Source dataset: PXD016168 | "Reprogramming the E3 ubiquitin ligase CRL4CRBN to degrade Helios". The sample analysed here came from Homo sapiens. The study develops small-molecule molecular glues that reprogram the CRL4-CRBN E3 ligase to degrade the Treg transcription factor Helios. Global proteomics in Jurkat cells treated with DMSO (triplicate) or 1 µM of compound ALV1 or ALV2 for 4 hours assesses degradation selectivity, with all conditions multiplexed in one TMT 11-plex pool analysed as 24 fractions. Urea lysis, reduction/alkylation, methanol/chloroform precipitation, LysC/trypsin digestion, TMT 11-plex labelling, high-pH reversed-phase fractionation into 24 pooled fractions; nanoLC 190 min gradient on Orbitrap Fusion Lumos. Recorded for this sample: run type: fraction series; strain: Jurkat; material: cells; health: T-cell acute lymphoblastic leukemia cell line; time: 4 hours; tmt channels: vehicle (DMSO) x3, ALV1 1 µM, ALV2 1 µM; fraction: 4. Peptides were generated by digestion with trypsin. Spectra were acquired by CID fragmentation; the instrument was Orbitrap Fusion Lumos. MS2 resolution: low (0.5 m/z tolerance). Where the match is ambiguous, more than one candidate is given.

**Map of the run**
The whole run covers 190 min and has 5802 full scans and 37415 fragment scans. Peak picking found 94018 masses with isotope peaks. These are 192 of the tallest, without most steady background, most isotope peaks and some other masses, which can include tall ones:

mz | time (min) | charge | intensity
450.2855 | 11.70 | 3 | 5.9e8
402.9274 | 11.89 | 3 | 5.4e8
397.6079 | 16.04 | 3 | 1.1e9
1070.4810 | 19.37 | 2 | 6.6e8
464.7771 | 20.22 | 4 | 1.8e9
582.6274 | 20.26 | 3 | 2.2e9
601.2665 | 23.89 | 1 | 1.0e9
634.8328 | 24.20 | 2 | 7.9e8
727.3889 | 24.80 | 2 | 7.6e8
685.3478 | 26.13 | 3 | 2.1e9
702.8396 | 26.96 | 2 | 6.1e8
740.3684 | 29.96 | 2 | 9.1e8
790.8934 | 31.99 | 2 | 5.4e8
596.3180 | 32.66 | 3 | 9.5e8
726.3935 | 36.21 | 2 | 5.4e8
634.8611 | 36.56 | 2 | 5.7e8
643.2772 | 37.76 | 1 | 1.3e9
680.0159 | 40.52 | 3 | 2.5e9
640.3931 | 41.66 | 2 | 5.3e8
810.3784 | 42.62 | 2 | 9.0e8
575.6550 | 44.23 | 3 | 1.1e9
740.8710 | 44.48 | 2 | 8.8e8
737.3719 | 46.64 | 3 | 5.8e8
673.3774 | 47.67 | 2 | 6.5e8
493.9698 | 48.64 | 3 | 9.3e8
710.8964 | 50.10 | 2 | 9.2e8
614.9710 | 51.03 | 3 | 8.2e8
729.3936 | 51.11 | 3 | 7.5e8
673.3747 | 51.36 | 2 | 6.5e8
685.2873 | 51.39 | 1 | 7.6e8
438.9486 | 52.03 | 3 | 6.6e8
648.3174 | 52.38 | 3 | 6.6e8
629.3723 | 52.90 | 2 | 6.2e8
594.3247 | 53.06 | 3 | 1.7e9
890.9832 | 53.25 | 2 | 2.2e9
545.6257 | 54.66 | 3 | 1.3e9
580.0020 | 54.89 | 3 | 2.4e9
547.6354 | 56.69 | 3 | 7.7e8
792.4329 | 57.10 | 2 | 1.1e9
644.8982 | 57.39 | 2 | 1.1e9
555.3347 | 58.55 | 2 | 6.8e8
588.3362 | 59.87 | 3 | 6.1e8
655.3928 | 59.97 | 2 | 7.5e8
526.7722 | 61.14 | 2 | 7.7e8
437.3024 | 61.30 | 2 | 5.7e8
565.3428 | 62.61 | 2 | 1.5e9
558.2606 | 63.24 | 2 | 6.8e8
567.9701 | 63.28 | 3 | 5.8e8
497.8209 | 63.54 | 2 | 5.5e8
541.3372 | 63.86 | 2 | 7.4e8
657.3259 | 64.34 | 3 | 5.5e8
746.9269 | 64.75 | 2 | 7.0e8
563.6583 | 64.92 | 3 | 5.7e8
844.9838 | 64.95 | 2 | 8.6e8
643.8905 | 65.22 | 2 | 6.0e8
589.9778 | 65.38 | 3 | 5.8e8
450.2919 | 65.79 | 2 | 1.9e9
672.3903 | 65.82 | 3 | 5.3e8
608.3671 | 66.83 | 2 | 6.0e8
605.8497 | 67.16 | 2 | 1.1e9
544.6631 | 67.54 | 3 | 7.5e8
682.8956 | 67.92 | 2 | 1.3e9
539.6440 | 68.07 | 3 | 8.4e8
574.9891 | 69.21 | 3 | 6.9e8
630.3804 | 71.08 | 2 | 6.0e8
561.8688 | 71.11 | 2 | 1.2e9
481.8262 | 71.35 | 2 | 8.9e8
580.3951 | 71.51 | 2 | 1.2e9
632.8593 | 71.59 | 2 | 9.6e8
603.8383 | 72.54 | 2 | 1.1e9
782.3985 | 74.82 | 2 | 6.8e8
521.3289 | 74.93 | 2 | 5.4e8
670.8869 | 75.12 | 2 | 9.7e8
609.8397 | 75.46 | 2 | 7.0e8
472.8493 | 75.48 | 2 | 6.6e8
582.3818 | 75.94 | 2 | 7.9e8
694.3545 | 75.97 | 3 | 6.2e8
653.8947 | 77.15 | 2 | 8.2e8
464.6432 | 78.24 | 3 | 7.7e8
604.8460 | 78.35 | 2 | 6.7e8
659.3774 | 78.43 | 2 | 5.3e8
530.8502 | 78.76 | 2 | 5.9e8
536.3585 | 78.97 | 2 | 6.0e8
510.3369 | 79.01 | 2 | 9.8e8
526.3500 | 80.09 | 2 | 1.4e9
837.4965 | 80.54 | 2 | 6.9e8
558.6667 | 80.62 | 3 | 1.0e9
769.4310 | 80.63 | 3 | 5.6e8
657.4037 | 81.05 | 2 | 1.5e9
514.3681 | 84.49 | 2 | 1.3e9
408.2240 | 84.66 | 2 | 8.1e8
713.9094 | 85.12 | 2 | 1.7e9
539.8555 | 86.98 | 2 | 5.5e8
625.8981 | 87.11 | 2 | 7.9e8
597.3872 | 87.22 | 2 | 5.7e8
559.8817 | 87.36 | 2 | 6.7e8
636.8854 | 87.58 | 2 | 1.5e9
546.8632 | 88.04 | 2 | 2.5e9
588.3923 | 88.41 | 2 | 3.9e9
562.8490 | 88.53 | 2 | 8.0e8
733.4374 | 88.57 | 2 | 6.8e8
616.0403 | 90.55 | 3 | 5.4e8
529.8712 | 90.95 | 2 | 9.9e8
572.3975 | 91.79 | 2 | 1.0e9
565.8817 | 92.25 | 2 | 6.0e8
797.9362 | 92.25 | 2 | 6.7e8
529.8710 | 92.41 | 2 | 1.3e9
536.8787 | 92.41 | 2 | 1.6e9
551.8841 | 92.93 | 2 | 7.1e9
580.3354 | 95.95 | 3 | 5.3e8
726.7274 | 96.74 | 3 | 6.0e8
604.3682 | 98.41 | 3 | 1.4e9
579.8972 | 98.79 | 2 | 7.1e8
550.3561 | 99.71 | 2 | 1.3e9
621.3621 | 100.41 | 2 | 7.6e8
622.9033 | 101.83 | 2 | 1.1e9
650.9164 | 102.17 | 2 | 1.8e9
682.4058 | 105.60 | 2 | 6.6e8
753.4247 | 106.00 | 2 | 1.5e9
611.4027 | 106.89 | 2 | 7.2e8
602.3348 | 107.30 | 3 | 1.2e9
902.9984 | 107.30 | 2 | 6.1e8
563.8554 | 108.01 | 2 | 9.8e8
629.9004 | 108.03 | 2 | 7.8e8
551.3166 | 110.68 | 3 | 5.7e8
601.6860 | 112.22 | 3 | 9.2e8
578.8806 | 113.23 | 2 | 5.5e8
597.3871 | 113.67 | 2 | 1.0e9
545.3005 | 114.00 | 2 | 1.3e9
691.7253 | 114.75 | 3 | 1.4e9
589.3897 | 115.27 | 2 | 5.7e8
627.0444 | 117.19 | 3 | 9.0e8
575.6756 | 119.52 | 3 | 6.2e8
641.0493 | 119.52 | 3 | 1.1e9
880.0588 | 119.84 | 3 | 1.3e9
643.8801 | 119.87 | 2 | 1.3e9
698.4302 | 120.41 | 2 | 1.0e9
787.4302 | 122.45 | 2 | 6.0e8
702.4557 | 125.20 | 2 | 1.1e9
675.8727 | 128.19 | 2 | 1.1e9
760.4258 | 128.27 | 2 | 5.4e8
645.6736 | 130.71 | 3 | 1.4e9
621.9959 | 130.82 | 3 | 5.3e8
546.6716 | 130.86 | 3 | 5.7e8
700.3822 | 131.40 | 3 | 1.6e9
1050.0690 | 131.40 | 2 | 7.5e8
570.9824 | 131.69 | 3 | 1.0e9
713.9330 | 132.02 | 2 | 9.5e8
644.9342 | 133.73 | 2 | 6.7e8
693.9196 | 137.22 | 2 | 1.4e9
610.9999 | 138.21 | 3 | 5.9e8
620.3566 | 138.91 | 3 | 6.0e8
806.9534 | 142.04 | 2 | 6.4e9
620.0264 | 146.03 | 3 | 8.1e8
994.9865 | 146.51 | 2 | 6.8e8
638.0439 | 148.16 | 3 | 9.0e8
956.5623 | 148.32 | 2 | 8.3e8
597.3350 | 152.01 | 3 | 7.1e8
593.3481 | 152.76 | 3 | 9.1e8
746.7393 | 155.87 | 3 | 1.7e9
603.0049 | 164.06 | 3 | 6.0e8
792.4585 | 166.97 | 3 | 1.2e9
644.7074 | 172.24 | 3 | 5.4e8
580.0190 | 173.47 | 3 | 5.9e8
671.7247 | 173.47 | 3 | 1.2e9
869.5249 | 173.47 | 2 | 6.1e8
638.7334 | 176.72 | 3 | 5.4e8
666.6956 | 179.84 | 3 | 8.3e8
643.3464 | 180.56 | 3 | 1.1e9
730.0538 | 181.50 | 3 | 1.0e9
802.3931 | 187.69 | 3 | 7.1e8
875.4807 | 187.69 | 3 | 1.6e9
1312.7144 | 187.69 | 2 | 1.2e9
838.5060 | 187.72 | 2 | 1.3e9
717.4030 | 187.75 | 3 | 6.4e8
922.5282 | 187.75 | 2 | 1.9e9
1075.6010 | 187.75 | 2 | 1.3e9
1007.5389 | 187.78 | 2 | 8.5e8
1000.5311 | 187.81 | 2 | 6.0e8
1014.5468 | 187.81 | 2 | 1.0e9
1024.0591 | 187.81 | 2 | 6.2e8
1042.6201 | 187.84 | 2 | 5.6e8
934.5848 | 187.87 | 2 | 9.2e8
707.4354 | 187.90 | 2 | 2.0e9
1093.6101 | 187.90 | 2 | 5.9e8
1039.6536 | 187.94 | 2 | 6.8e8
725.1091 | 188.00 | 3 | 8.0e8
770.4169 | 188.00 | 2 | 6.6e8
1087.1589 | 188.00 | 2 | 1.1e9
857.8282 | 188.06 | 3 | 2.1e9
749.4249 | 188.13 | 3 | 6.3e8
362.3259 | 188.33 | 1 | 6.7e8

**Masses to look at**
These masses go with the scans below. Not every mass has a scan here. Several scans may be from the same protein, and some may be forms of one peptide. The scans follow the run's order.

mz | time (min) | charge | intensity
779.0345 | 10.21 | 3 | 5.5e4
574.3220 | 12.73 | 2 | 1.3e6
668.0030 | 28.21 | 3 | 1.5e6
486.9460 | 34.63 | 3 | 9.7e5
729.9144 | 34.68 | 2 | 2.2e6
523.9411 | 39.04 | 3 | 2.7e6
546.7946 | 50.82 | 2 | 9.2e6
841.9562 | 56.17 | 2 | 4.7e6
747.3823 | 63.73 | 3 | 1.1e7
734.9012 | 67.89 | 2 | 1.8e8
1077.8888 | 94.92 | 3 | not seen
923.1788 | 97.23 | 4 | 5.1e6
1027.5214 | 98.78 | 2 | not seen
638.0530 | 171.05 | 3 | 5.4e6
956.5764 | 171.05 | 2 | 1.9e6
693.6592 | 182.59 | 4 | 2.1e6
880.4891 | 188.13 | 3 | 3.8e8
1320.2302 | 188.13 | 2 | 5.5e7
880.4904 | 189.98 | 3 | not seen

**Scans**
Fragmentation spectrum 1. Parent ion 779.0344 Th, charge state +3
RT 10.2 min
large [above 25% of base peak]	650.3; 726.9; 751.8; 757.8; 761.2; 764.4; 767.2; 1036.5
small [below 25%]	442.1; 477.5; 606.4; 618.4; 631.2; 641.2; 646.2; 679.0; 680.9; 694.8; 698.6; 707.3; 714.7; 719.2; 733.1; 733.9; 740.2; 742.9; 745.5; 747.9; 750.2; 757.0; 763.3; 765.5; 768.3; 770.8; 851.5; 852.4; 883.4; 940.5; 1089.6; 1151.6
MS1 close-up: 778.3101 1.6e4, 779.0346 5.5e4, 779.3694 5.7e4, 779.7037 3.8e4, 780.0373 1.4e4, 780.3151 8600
Ion assignments:
* 726.9 = y(12)++
* 1036.5 = y(8)+
* 764.4 = y(5)+
* 883.4 = b(6)+
* 742.9 = b(12)++
* 707.3 = y(4)+
* 698.6 = y(11)++
* 851.5 = y(6)+
* 733.9 = b(12)-H2O++
* 679.0 = b(11)++ or y(17)+++
* 631.2 = b(4)+
* 442.1 = b(6)++
* 606.4 = y(3)+
* 1151.6 = y(9)+
* 852.4 = y(6)+ M+1
* 765.5 = y(5)+ M+1
* 477.5 = y(2)+
* 940.5 = b(7)+
Interpretation: (+229.16)-ANSEHN(+0.98)GPM(+15.99)DGQSGTETK(+229.16)
P(correct): 0.95

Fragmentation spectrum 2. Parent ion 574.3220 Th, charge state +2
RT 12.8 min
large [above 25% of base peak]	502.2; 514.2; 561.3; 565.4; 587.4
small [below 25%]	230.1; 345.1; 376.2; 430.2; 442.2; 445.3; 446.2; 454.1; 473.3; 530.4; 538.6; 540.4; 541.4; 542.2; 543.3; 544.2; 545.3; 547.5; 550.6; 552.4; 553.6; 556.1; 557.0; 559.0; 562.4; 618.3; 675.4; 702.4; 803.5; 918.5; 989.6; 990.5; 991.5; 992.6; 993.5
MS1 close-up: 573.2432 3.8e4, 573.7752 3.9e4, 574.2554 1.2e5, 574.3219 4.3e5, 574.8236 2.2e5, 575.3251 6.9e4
Ion assignments:
* 561.3 = b(3)+
* 587.4 = y(4)+
* 565.4 = p-H2O++
* 803.5 = y(6)+
* 345.1 = b(1)+
* 473.3 = y(2)+
* 530.4 = y(3)+
* 675.4 = b(5)+
* 562.4 = b(3)+ M+1
* 702.4 = y(5)+
* 543.3 = b(3)-H2O+
* 618.3 = b(4)+
* 376.2 = y(1)+
* 446.2 = b(2)+
Interpretation: (+229.16)-DTDGGPK(+229.16)
P(correct): 0.99

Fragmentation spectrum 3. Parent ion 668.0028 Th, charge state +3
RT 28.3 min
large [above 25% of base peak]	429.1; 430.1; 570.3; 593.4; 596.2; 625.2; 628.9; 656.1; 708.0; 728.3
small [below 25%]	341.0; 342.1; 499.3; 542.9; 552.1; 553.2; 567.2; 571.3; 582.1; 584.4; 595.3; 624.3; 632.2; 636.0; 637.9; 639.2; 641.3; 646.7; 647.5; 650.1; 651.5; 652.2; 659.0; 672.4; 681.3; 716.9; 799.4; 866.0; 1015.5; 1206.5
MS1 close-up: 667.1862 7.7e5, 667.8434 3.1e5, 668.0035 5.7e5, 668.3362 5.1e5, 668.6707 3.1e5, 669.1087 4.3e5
Ion assignments:
* 628.9 = b(10)-H2O++
* 708.0 = b(12)-H2O++
* 570.3 = y(5)+
* 728.3 = y(7)+
* 593.4 = b(9)-H2O++
* 553.2 = y(5)-NH3+
* 641.3 = y(6)+
* 637.9 = b(10)++
* 866.0 = b(15)++
* 799.4 = y(8)+
* 552.1 = b(8)++
* 571.3 = y(5)+ M+1
* 672.4 = b(11)-H2O++
* 1015.5 = b(7)+
* 624.3 = y(6)-NH3+
* 542.9 = b(8)-H2O++
* 716.9 = b(12)++
* 681.3 = b(11)++
Interpretation: (+229.16)-IPESETESTASAPNSPR
P(correct): 0.90

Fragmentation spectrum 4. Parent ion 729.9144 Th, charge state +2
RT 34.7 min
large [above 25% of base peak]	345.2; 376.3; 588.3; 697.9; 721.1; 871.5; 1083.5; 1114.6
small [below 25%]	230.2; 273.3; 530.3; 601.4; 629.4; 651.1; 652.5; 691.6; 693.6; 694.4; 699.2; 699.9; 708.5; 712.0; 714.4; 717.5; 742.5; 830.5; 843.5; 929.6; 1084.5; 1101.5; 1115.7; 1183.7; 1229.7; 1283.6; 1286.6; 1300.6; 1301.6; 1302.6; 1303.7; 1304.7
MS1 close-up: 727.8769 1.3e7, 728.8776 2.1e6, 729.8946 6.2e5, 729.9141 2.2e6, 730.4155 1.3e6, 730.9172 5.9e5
Ion assignments:
* 1114.6 = y(8)+
* 345.2 = b(1)+
* 588.3 = y(3)+
* 1083.5 = b(8)+
* 376.3 = y(1)+
* 871.5 = b(6)+
* 721.1 = p-H2O++
* 742.5 = b(5)+
* 830.5 = y(5)+
* 717.5 = y(4)+
* 629.4 = b(4)+
* 929.6 = y(6)+
* 530.3 = b(3)+
* 1115.7 = y(8)+ M+1
* 714.4 = a(5)+
* 601.4 = a(4)+
* 1084.5 = b(8)+ M+1
* 843.5 = a(6)+
Interpretation: (+229.16)-N(+0.98)GQVIEPDK(+229.16)
P(correct): 0.99

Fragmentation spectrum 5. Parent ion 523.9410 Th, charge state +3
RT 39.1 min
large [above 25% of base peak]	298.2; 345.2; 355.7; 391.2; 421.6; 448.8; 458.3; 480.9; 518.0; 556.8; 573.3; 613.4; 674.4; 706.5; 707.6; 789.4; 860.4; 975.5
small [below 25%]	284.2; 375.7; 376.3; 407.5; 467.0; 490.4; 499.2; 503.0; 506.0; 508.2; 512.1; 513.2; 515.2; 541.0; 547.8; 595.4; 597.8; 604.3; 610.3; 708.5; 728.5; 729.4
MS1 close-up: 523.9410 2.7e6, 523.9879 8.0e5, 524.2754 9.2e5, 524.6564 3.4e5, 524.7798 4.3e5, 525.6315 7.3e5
Ion assignments:
* 355.7 = b(4)++
* 518.0 = p-H2O+++
* 448.8 = b(6)++
* 613.4 = y(11)++ or b(9)++
* 556.8 = y(10)++ or b(8)++
* 345.2 = y(3)+ or b(1)+
* 458.3 = y(4)+ or b(2)+
* 391.2 = b(5)++
* 789.4 = y(7)+
* 674.4 = y(6)+
* 298.2 = b(3)++
* 860.4 = y(8)+
* 975.5 = y(9)+
* 573.3 = y(5)+
* 490.4 = b(7)-H2O++
* 595.4 = b(3)+
* 547.8 = b(8)-H2O++ or y(10)-H2O++
* 499.2 = b(7)++
* 604.3 = b(9)-H2O++ or y(11)-H2O++
Interpretation: (+229.16)-DLHDAN(+0.98)TDLIGR
P(correct): 0.99

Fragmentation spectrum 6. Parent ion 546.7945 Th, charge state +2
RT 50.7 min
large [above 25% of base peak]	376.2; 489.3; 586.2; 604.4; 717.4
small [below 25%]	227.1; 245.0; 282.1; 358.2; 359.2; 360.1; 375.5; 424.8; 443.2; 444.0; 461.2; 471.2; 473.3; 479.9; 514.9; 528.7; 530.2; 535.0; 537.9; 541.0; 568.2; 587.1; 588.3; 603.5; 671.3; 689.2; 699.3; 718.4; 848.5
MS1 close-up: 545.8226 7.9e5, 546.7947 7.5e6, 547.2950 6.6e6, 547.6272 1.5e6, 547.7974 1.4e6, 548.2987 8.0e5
Ion assignments:
* 376.2 = y(1)+ or b(3)+
* 604.4 = y(3)+
* 489.3 = y(2)+ or b(4)+
* 717.4 = y(4)+
* 586.2 = b(5)-H2O+
* 699.3 = b(6)-H2O+
* 471.2 = b(4)-H2O+
* 424.8 = y(5)++
* 461.2 = a(4)+
* 537.9 = p-H2O++
* 245.0 = b(2)+
* 848.5 = y(5)+
* 689.2 = a(6)+
* 718.4 = y(4)+ M+1
* 587.1 = b(5)-H2O+ M+1
Interpretation: EDMIDIK(+229.16)
P(correct): 0.98

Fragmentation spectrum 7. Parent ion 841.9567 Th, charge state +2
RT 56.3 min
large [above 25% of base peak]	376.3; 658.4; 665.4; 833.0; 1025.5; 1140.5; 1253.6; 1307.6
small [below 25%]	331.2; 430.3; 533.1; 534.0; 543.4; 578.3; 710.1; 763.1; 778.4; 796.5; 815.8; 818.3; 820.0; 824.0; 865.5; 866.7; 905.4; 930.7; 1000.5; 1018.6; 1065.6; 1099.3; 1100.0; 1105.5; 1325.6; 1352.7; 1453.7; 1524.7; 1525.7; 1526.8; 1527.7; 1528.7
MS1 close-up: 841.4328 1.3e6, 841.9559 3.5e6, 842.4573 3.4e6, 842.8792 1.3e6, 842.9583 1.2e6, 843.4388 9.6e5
Ion assignments:
* 658.4 = b(4)+
* 1307.6 = b(10)+
* 1025.5 = y(7)+
* 376.3 = y(1)+
* 1140.5 = y(8)+
* 1253.6 = y(9)+
* 665.4 = y(4)+
* 833.0 = p-H2O++
* 430.3 = b(2)+
* 1352.7 = y(10)+
* 543.4 = b(3)+
* 1018.6 = b(7)+
* 905.4 = b(6)+
* 865.5 = y(6)+
* 818.3 = b(5)+
* 578.3 = y(3)+
* 331.2 = b(1)+
* 778.4 = y(5)+
* 1105.5 = b(8)+
* 1000.5 = b(7)-H2O+
Interpretation: (+229.16)-TVIDC(+57.02)SISSDK(+229.16)
P(correct): 0.99

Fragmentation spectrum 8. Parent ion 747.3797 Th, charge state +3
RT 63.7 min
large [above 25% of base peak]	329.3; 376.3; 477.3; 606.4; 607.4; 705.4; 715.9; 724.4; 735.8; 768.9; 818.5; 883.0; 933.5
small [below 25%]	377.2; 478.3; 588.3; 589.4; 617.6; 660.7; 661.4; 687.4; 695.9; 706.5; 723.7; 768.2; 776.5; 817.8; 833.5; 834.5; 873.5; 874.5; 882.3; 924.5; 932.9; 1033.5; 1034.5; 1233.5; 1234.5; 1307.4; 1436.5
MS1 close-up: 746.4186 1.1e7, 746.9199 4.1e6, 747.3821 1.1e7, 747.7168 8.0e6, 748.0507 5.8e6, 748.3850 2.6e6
Ion assignments:
* 606.4 = y(3)+
* 477.3 = y(2)+
* 376.3 = y(1)+
* 705.4 = y(4)+
* 329.3 = b(1)+
* 607.4 = y(3)+ M+1
* 768.2 = b(13)++
* 817.8 = b(14)++
* 617.6 = b(9)++
* 706.5 = y(4)+ M+1
* 588.3 = y(3)-H2O+
* 833.5 = y(6)+
* 932.9 = b(16)++
* 478.3 = y(2)+ M+1
* 873.5 = b(6)+
* 377.2 = y(1)+ M+1
* 687.4 = y(4)-H2O+
* 1233.5 = b(9)+
* 660.7 = b(10)++
* 776.5 = y(5)+
* 1033.5 = b(7)+
* 874.5 = b(6)+ M+1
* 882.3 = b(15)++
Interpretation: (+229.16)-VPC(+57.02)SSLC(+57.02)AESSGAVETK(+229.16)
P(correct): 0.99

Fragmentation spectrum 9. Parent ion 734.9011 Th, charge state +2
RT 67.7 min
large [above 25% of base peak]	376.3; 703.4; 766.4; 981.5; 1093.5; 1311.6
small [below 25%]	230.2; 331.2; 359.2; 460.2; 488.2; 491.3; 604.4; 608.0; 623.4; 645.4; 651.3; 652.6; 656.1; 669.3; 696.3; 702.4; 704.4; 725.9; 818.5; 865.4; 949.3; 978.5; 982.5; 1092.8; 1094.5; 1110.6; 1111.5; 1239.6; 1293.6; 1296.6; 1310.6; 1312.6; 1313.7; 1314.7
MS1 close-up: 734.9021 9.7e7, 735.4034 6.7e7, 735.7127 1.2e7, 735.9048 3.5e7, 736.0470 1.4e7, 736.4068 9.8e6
Ion assignments:
* 1093.5 = b(7)+
* 766.4 = b(4)+
* 376.3 = y(1)+
* 703.4 = y(4)+
* 981.5 = y(6)+
* 488.2 = b(2)+
* 865.4 = b(5)+
* 604.4 = y(3)+
* 1110.6 = y(7)+
* 818.5 = y(5)+
* 978.5 = b(6)+
* 359.2 = b(1)+
* 491.3 = y(2)+
* 725.9 = p-H2O++
* 651.3 = b(3)+
* 1111.5 = y(7)+ M+1
* 1094.5 = b(7)+ M+1
* 331.2 = a(1)+
* 460.2 = a(2)+
* 623.4 = a(3)+
* 704.4 = y(4)+ M+1
* 982.5 = y(6)+ M+1
Interpretation: (+229.16)-EEYDVLDK(+229.16)
P(correct): 0.99

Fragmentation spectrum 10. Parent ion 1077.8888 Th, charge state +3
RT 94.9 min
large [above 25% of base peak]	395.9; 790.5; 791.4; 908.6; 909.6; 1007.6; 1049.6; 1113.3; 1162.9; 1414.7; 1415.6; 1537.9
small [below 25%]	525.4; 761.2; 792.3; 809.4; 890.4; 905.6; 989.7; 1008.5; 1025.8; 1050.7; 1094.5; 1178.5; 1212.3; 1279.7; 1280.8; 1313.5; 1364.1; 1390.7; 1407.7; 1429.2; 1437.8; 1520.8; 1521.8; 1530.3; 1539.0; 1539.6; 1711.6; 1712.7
Ion assignments:
* 395.9 = y(3)++
* 1007.6 = b(7)+
* 1162.9 = y(17)++
* 909.6 = y(13)++
* 1113.3 = y(16)++
* 790.5 = y(3)+
* 1049.6 = y(6)+
* 908.6 = b(6)+
* 1414.7 = b(10)+
* 1279.7 = y(8)+
* 1008.5 = b(7)+ M+1
* 761.2 = y(10)++
* 890.4 = b(6)-H2O+
* 1429.2 = b(22)++
* 809.4 = b(5)+
* 1364.1 = y(21)++
* 1212.3 = y(18)++
* 989.7 = y(14)++
* 1407.7 = y(9)+
* 1178.5 = y(7)+
* 1313.5 = y(20)++
* 525.4 = y(6)++
* 905.6 = y(4)+
* 1521.8 = y(10)+ M+1
* 1050.7 = y(6)+ M+1
* 1280.8 = y(8)+ M+1
* 1094.5 = b(8)+
* 1520.8 = y(10)+
Interpretation: (+229.16)-EFTTTVVSC(+57.02)C(+57.02)PAELQTEGSN(+0.98)GK(+229.16)K(+229.16)
P(correct): 0.99

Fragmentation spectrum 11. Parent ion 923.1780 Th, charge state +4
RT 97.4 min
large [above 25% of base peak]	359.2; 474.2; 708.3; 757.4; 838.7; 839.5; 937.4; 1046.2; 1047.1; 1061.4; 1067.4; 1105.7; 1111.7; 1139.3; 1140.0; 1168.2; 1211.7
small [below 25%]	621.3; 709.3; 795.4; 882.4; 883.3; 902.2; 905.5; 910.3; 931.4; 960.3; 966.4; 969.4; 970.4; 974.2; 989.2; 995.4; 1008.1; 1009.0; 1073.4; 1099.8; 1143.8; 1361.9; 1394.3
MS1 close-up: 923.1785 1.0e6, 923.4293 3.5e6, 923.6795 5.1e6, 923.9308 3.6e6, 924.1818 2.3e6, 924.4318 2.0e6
Ion assignments: no ion series assigned
Interpretation: unidentified

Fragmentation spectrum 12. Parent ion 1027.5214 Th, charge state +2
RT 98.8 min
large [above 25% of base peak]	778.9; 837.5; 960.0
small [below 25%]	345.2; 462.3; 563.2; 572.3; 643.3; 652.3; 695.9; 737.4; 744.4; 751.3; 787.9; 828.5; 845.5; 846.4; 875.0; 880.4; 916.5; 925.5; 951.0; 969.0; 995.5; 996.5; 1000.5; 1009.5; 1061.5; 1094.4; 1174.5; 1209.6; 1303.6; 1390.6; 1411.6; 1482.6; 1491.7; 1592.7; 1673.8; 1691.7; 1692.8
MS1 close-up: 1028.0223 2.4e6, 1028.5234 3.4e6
Ion assignments:
* 1691.7 = b(14)+
* 1303.6 = b(10)+
* 1174.5 = b(9)+
* 1491.7 = b(12)+
* 1592.7 = b(13)+
* 880.4 = y(9)+
* 643.3 = b(4)+
* 751.3 = y(8)+
* 845.5 = b(6)+
* 828.5 = b(6)-NH3+
* 1390.6 = b(11)+
* 572.3 = b(3)+
* 1482.6 = y(15)+
* 744.4 = b(5)+
* 1411.6 = y(14)+
* 1673.8 = b(14)-H2O+
* 1061.5 = b(8)+
* 345.2 = y(4)-H2O+
* 462.3 = y(5)+
* 563.2 = y(6)+
* 1209.6 = y(12)+
* 1692.8 = b(14)+ M+1
* 1094.4 = y(11)+
Interpretation: (+229.16)-ENVATTDTLESTTVGTSV
P(correct): 0.99

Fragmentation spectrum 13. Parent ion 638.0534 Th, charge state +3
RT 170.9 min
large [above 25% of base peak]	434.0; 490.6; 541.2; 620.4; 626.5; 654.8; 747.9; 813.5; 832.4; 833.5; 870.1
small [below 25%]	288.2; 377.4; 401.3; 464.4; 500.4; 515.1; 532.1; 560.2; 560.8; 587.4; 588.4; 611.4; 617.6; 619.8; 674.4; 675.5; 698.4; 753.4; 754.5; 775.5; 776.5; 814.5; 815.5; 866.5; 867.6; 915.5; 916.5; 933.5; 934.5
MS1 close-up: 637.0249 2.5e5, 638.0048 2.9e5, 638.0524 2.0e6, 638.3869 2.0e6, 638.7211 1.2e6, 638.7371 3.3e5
Ion assignments:
* 541.2 = b(9)++
* 490.6 = b(8)++
* 434.0 = b(7)++
* 832.4 = y(8)+
* 753.4 = b(6)+
* 866.5 = b(7)+
* 587.4 = y(5)+
* 532.1 = b(9)-H2O++
* 288.2 = y(2)+
* 401.3 = y(3)+
* 915.5 = y(9)-H2O+
* 933.5 = y(9)+
* 500.4 = y(4)+
* 674.4 = y(6)+
* 775.5 = y(7)+
* 619.8 = b(11)++
Interpretation: (+229.16)-LQPGGALLTGTSSVLLR
P(correct): 0.99

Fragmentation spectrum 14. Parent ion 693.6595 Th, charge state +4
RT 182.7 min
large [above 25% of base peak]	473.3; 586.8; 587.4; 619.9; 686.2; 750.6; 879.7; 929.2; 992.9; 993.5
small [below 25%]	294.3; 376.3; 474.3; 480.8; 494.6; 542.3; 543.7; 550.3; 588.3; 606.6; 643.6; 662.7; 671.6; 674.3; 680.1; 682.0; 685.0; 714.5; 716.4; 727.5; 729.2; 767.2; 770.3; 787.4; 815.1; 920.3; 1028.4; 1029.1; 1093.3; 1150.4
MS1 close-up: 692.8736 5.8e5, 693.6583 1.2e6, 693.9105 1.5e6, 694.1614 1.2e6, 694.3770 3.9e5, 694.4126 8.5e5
Ion assignments:
* 473.3 = y(2)+
* 879.7 = b(11)++
* 929.2 = b(12)++
* 993.5 = b(13)++
* 586.8 = b(6)++
* 587.4 = y(3)+
* 750.6 = b(9)++
* 815.1 = b(10)++
* 376.3 = y(1)+
* 716.4 = y(4)+
* 480.8 = b(4)++
* 1029.1 = b(14)++
* 1093.3 = b(15)++
* 474.3 = y(2)+ M+1
* 787.4 = y(5)+
* 643.6 = b(7)++
* 920.3 = b(12)-H2O++
* 1150.4 = b(16)++
* 294.3 = y(3)++
* 588.3 = y(3)+ M+1
* 770.3 = y(5)-NH3+
Interpretation: (+229.16)-LIFK(+229.16)PDLTLEEVQAENPK(+229.16)
P(correct): 0.99

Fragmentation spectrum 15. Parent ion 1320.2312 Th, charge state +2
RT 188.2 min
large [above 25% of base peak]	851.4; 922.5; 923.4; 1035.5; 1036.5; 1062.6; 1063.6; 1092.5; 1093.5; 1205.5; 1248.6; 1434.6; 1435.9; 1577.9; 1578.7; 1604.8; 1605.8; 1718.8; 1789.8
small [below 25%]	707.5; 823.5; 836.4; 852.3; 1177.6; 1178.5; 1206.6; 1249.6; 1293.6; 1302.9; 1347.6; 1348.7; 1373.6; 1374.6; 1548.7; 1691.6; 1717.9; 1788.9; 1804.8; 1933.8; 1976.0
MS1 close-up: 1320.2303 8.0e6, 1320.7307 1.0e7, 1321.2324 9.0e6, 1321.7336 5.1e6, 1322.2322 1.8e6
Ion assignments:
* 922.5 = b(6)+
* 1604.8 = y(13)+
* 1035.5 = b(7)+
* 1062.6 = y(7)+
* 1434.6 = y(11)+
* 923.4 = b(6)+ M+1
* 1036.5 = b(7)+ M+1
* 1063.6 = y(7)+ M+1
* 1205.5 = b(9)+
* 1577.9 = b(13)+
* 851.4 = b(5)+
* 1092.5 = b(8)+
* 1248.6 = y(9)+
* 1249.6 = y(9)+ M+1
* 1717.9 = y(14)+
* 1206.6 = b(9)+ M+1
* 1177.6 = y(8)+ or a(9)+
* 707.5 = y(4)+
* 1788.9 = y(15)+
* 852.3 = b(5)+ M+1
* 836.4 = y(5)+
* 1374.6 = b(11)-NH3+
* 1373.6 = b(11)-H2O+
* 823.5 = a(5)+
* 1347.6 = y(10)+
Interpretation: (+229.16)-GYTNWAIGLSVADLIESMLK(+229.16)
P(correct): 0.99

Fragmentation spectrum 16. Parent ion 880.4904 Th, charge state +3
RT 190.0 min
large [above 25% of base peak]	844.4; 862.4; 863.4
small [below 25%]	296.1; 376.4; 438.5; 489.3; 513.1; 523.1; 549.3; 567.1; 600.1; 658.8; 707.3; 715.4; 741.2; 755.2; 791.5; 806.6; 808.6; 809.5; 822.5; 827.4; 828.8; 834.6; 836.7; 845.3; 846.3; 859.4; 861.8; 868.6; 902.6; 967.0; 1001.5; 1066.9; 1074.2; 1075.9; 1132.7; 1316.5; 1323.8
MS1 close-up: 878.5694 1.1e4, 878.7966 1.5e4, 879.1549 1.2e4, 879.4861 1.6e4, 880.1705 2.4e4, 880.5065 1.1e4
Ion assignments:
* 1132.7 = b(19)++
* 902.6 = b(15)++
* 967.0 = b(16)++
* 836.7 = y(5)+
* 376.4 = y(1)+
* 489.3 = y(2)+
* 834.6 = b(5)-NH3+
Interpretation: (+229.16)-GYTNWAIGLSVADLIESMLK(+229.16)
P(correct): 0.90

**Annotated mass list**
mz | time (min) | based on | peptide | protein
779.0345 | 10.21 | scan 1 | (+229.16)-ANSEHN(+0.98)GPM(+15.99)DGQSGTETK(+229.16) | HSPA4L
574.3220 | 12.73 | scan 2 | (+229.16)-DTDGGPK(+229.16) | SLC16A1
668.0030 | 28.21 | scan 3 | (+229.16)-IPESETESTASAPNSPR | SOS1
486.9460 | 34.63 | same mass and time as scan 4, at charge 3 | (+229.16)-N(+0.98)GQVIEPDK(+229.16) | ZC3H7A
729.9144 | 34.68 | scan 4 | (+229.16)-N(+0.98)GQVIEPDK(+229.16) | ZC3H7A
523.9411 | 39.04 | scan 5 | (+229.16)-DLHDAN(+0.98)TDLIGR | SLC16A1
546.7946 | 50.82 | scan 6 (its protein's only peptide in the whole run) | EDMIDIK(+229.16) | RAB6A (rests on one peptide)
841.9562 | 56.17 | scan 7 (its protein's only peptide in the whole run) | (+229.16)-TVIDC(+57.02)SISSDK(+229.16) | TFDP2 (rests on one peptide)
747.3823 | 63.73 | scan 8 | (+229.16)-VPC(+57.02)SSLC(+57.02)AESSGAVETK(+229.16) | PEX6
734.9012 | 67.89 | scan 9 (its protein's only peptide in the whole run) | (+229.16)-EEYDVLDK(+229.16) | CD247 (rests on one peptide)
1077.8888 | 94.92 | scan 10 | (+229.16)-EFTTTVVSC(+57.02)C(+57.02)PAELQTEGSN(+0.98)GK(+229.16)K(+229.16) | AARSD1
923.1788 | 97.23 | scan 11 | no label | -
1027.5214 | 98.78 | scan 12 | (+229.16)-ENVATTDTLESTTVGTSV | KARS1
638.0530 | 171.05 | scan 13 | (+229.16)-LQPGGALLTGTSSVLLR | PEX6
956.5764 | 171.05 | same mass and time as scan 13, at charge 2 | (+229.16)-LQPGGALLTGTSSVLLR | PEX6
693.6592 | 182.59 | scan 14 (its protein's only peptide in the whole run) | (+229.16)-LIFK(+229.16)PDLTLEEVQAENPK(+229.16) | B4GALT4 (rests on one peptide)
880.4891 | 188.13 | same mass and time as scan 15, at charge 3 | (+229.16)-GYTNWAIGLSVADLIESMLK(+229.16) | LDHB
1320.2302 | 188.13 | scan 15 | (+229.16)-GYTNWAIGLSVADLIESMLK(+229.16) | LDHB
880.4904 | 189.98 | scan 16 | (+229.16)-GYTNWAIGLSVADLIESMLK(+229.16) | LDHB

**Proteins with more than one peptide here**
- Scans 2 and 5: 2 peptides of Monocarboxylate transporter 1 (SLC16A1, P53985). These scans cover residues 225-236 and 488-494 of its 500 residues.
- Scans 8 and 13: 2 peptides of Peroxisomal ATPase PEX6 (PEX6, Q13608). These scans cover residues 453-469 and 494-510 of its 980 residues.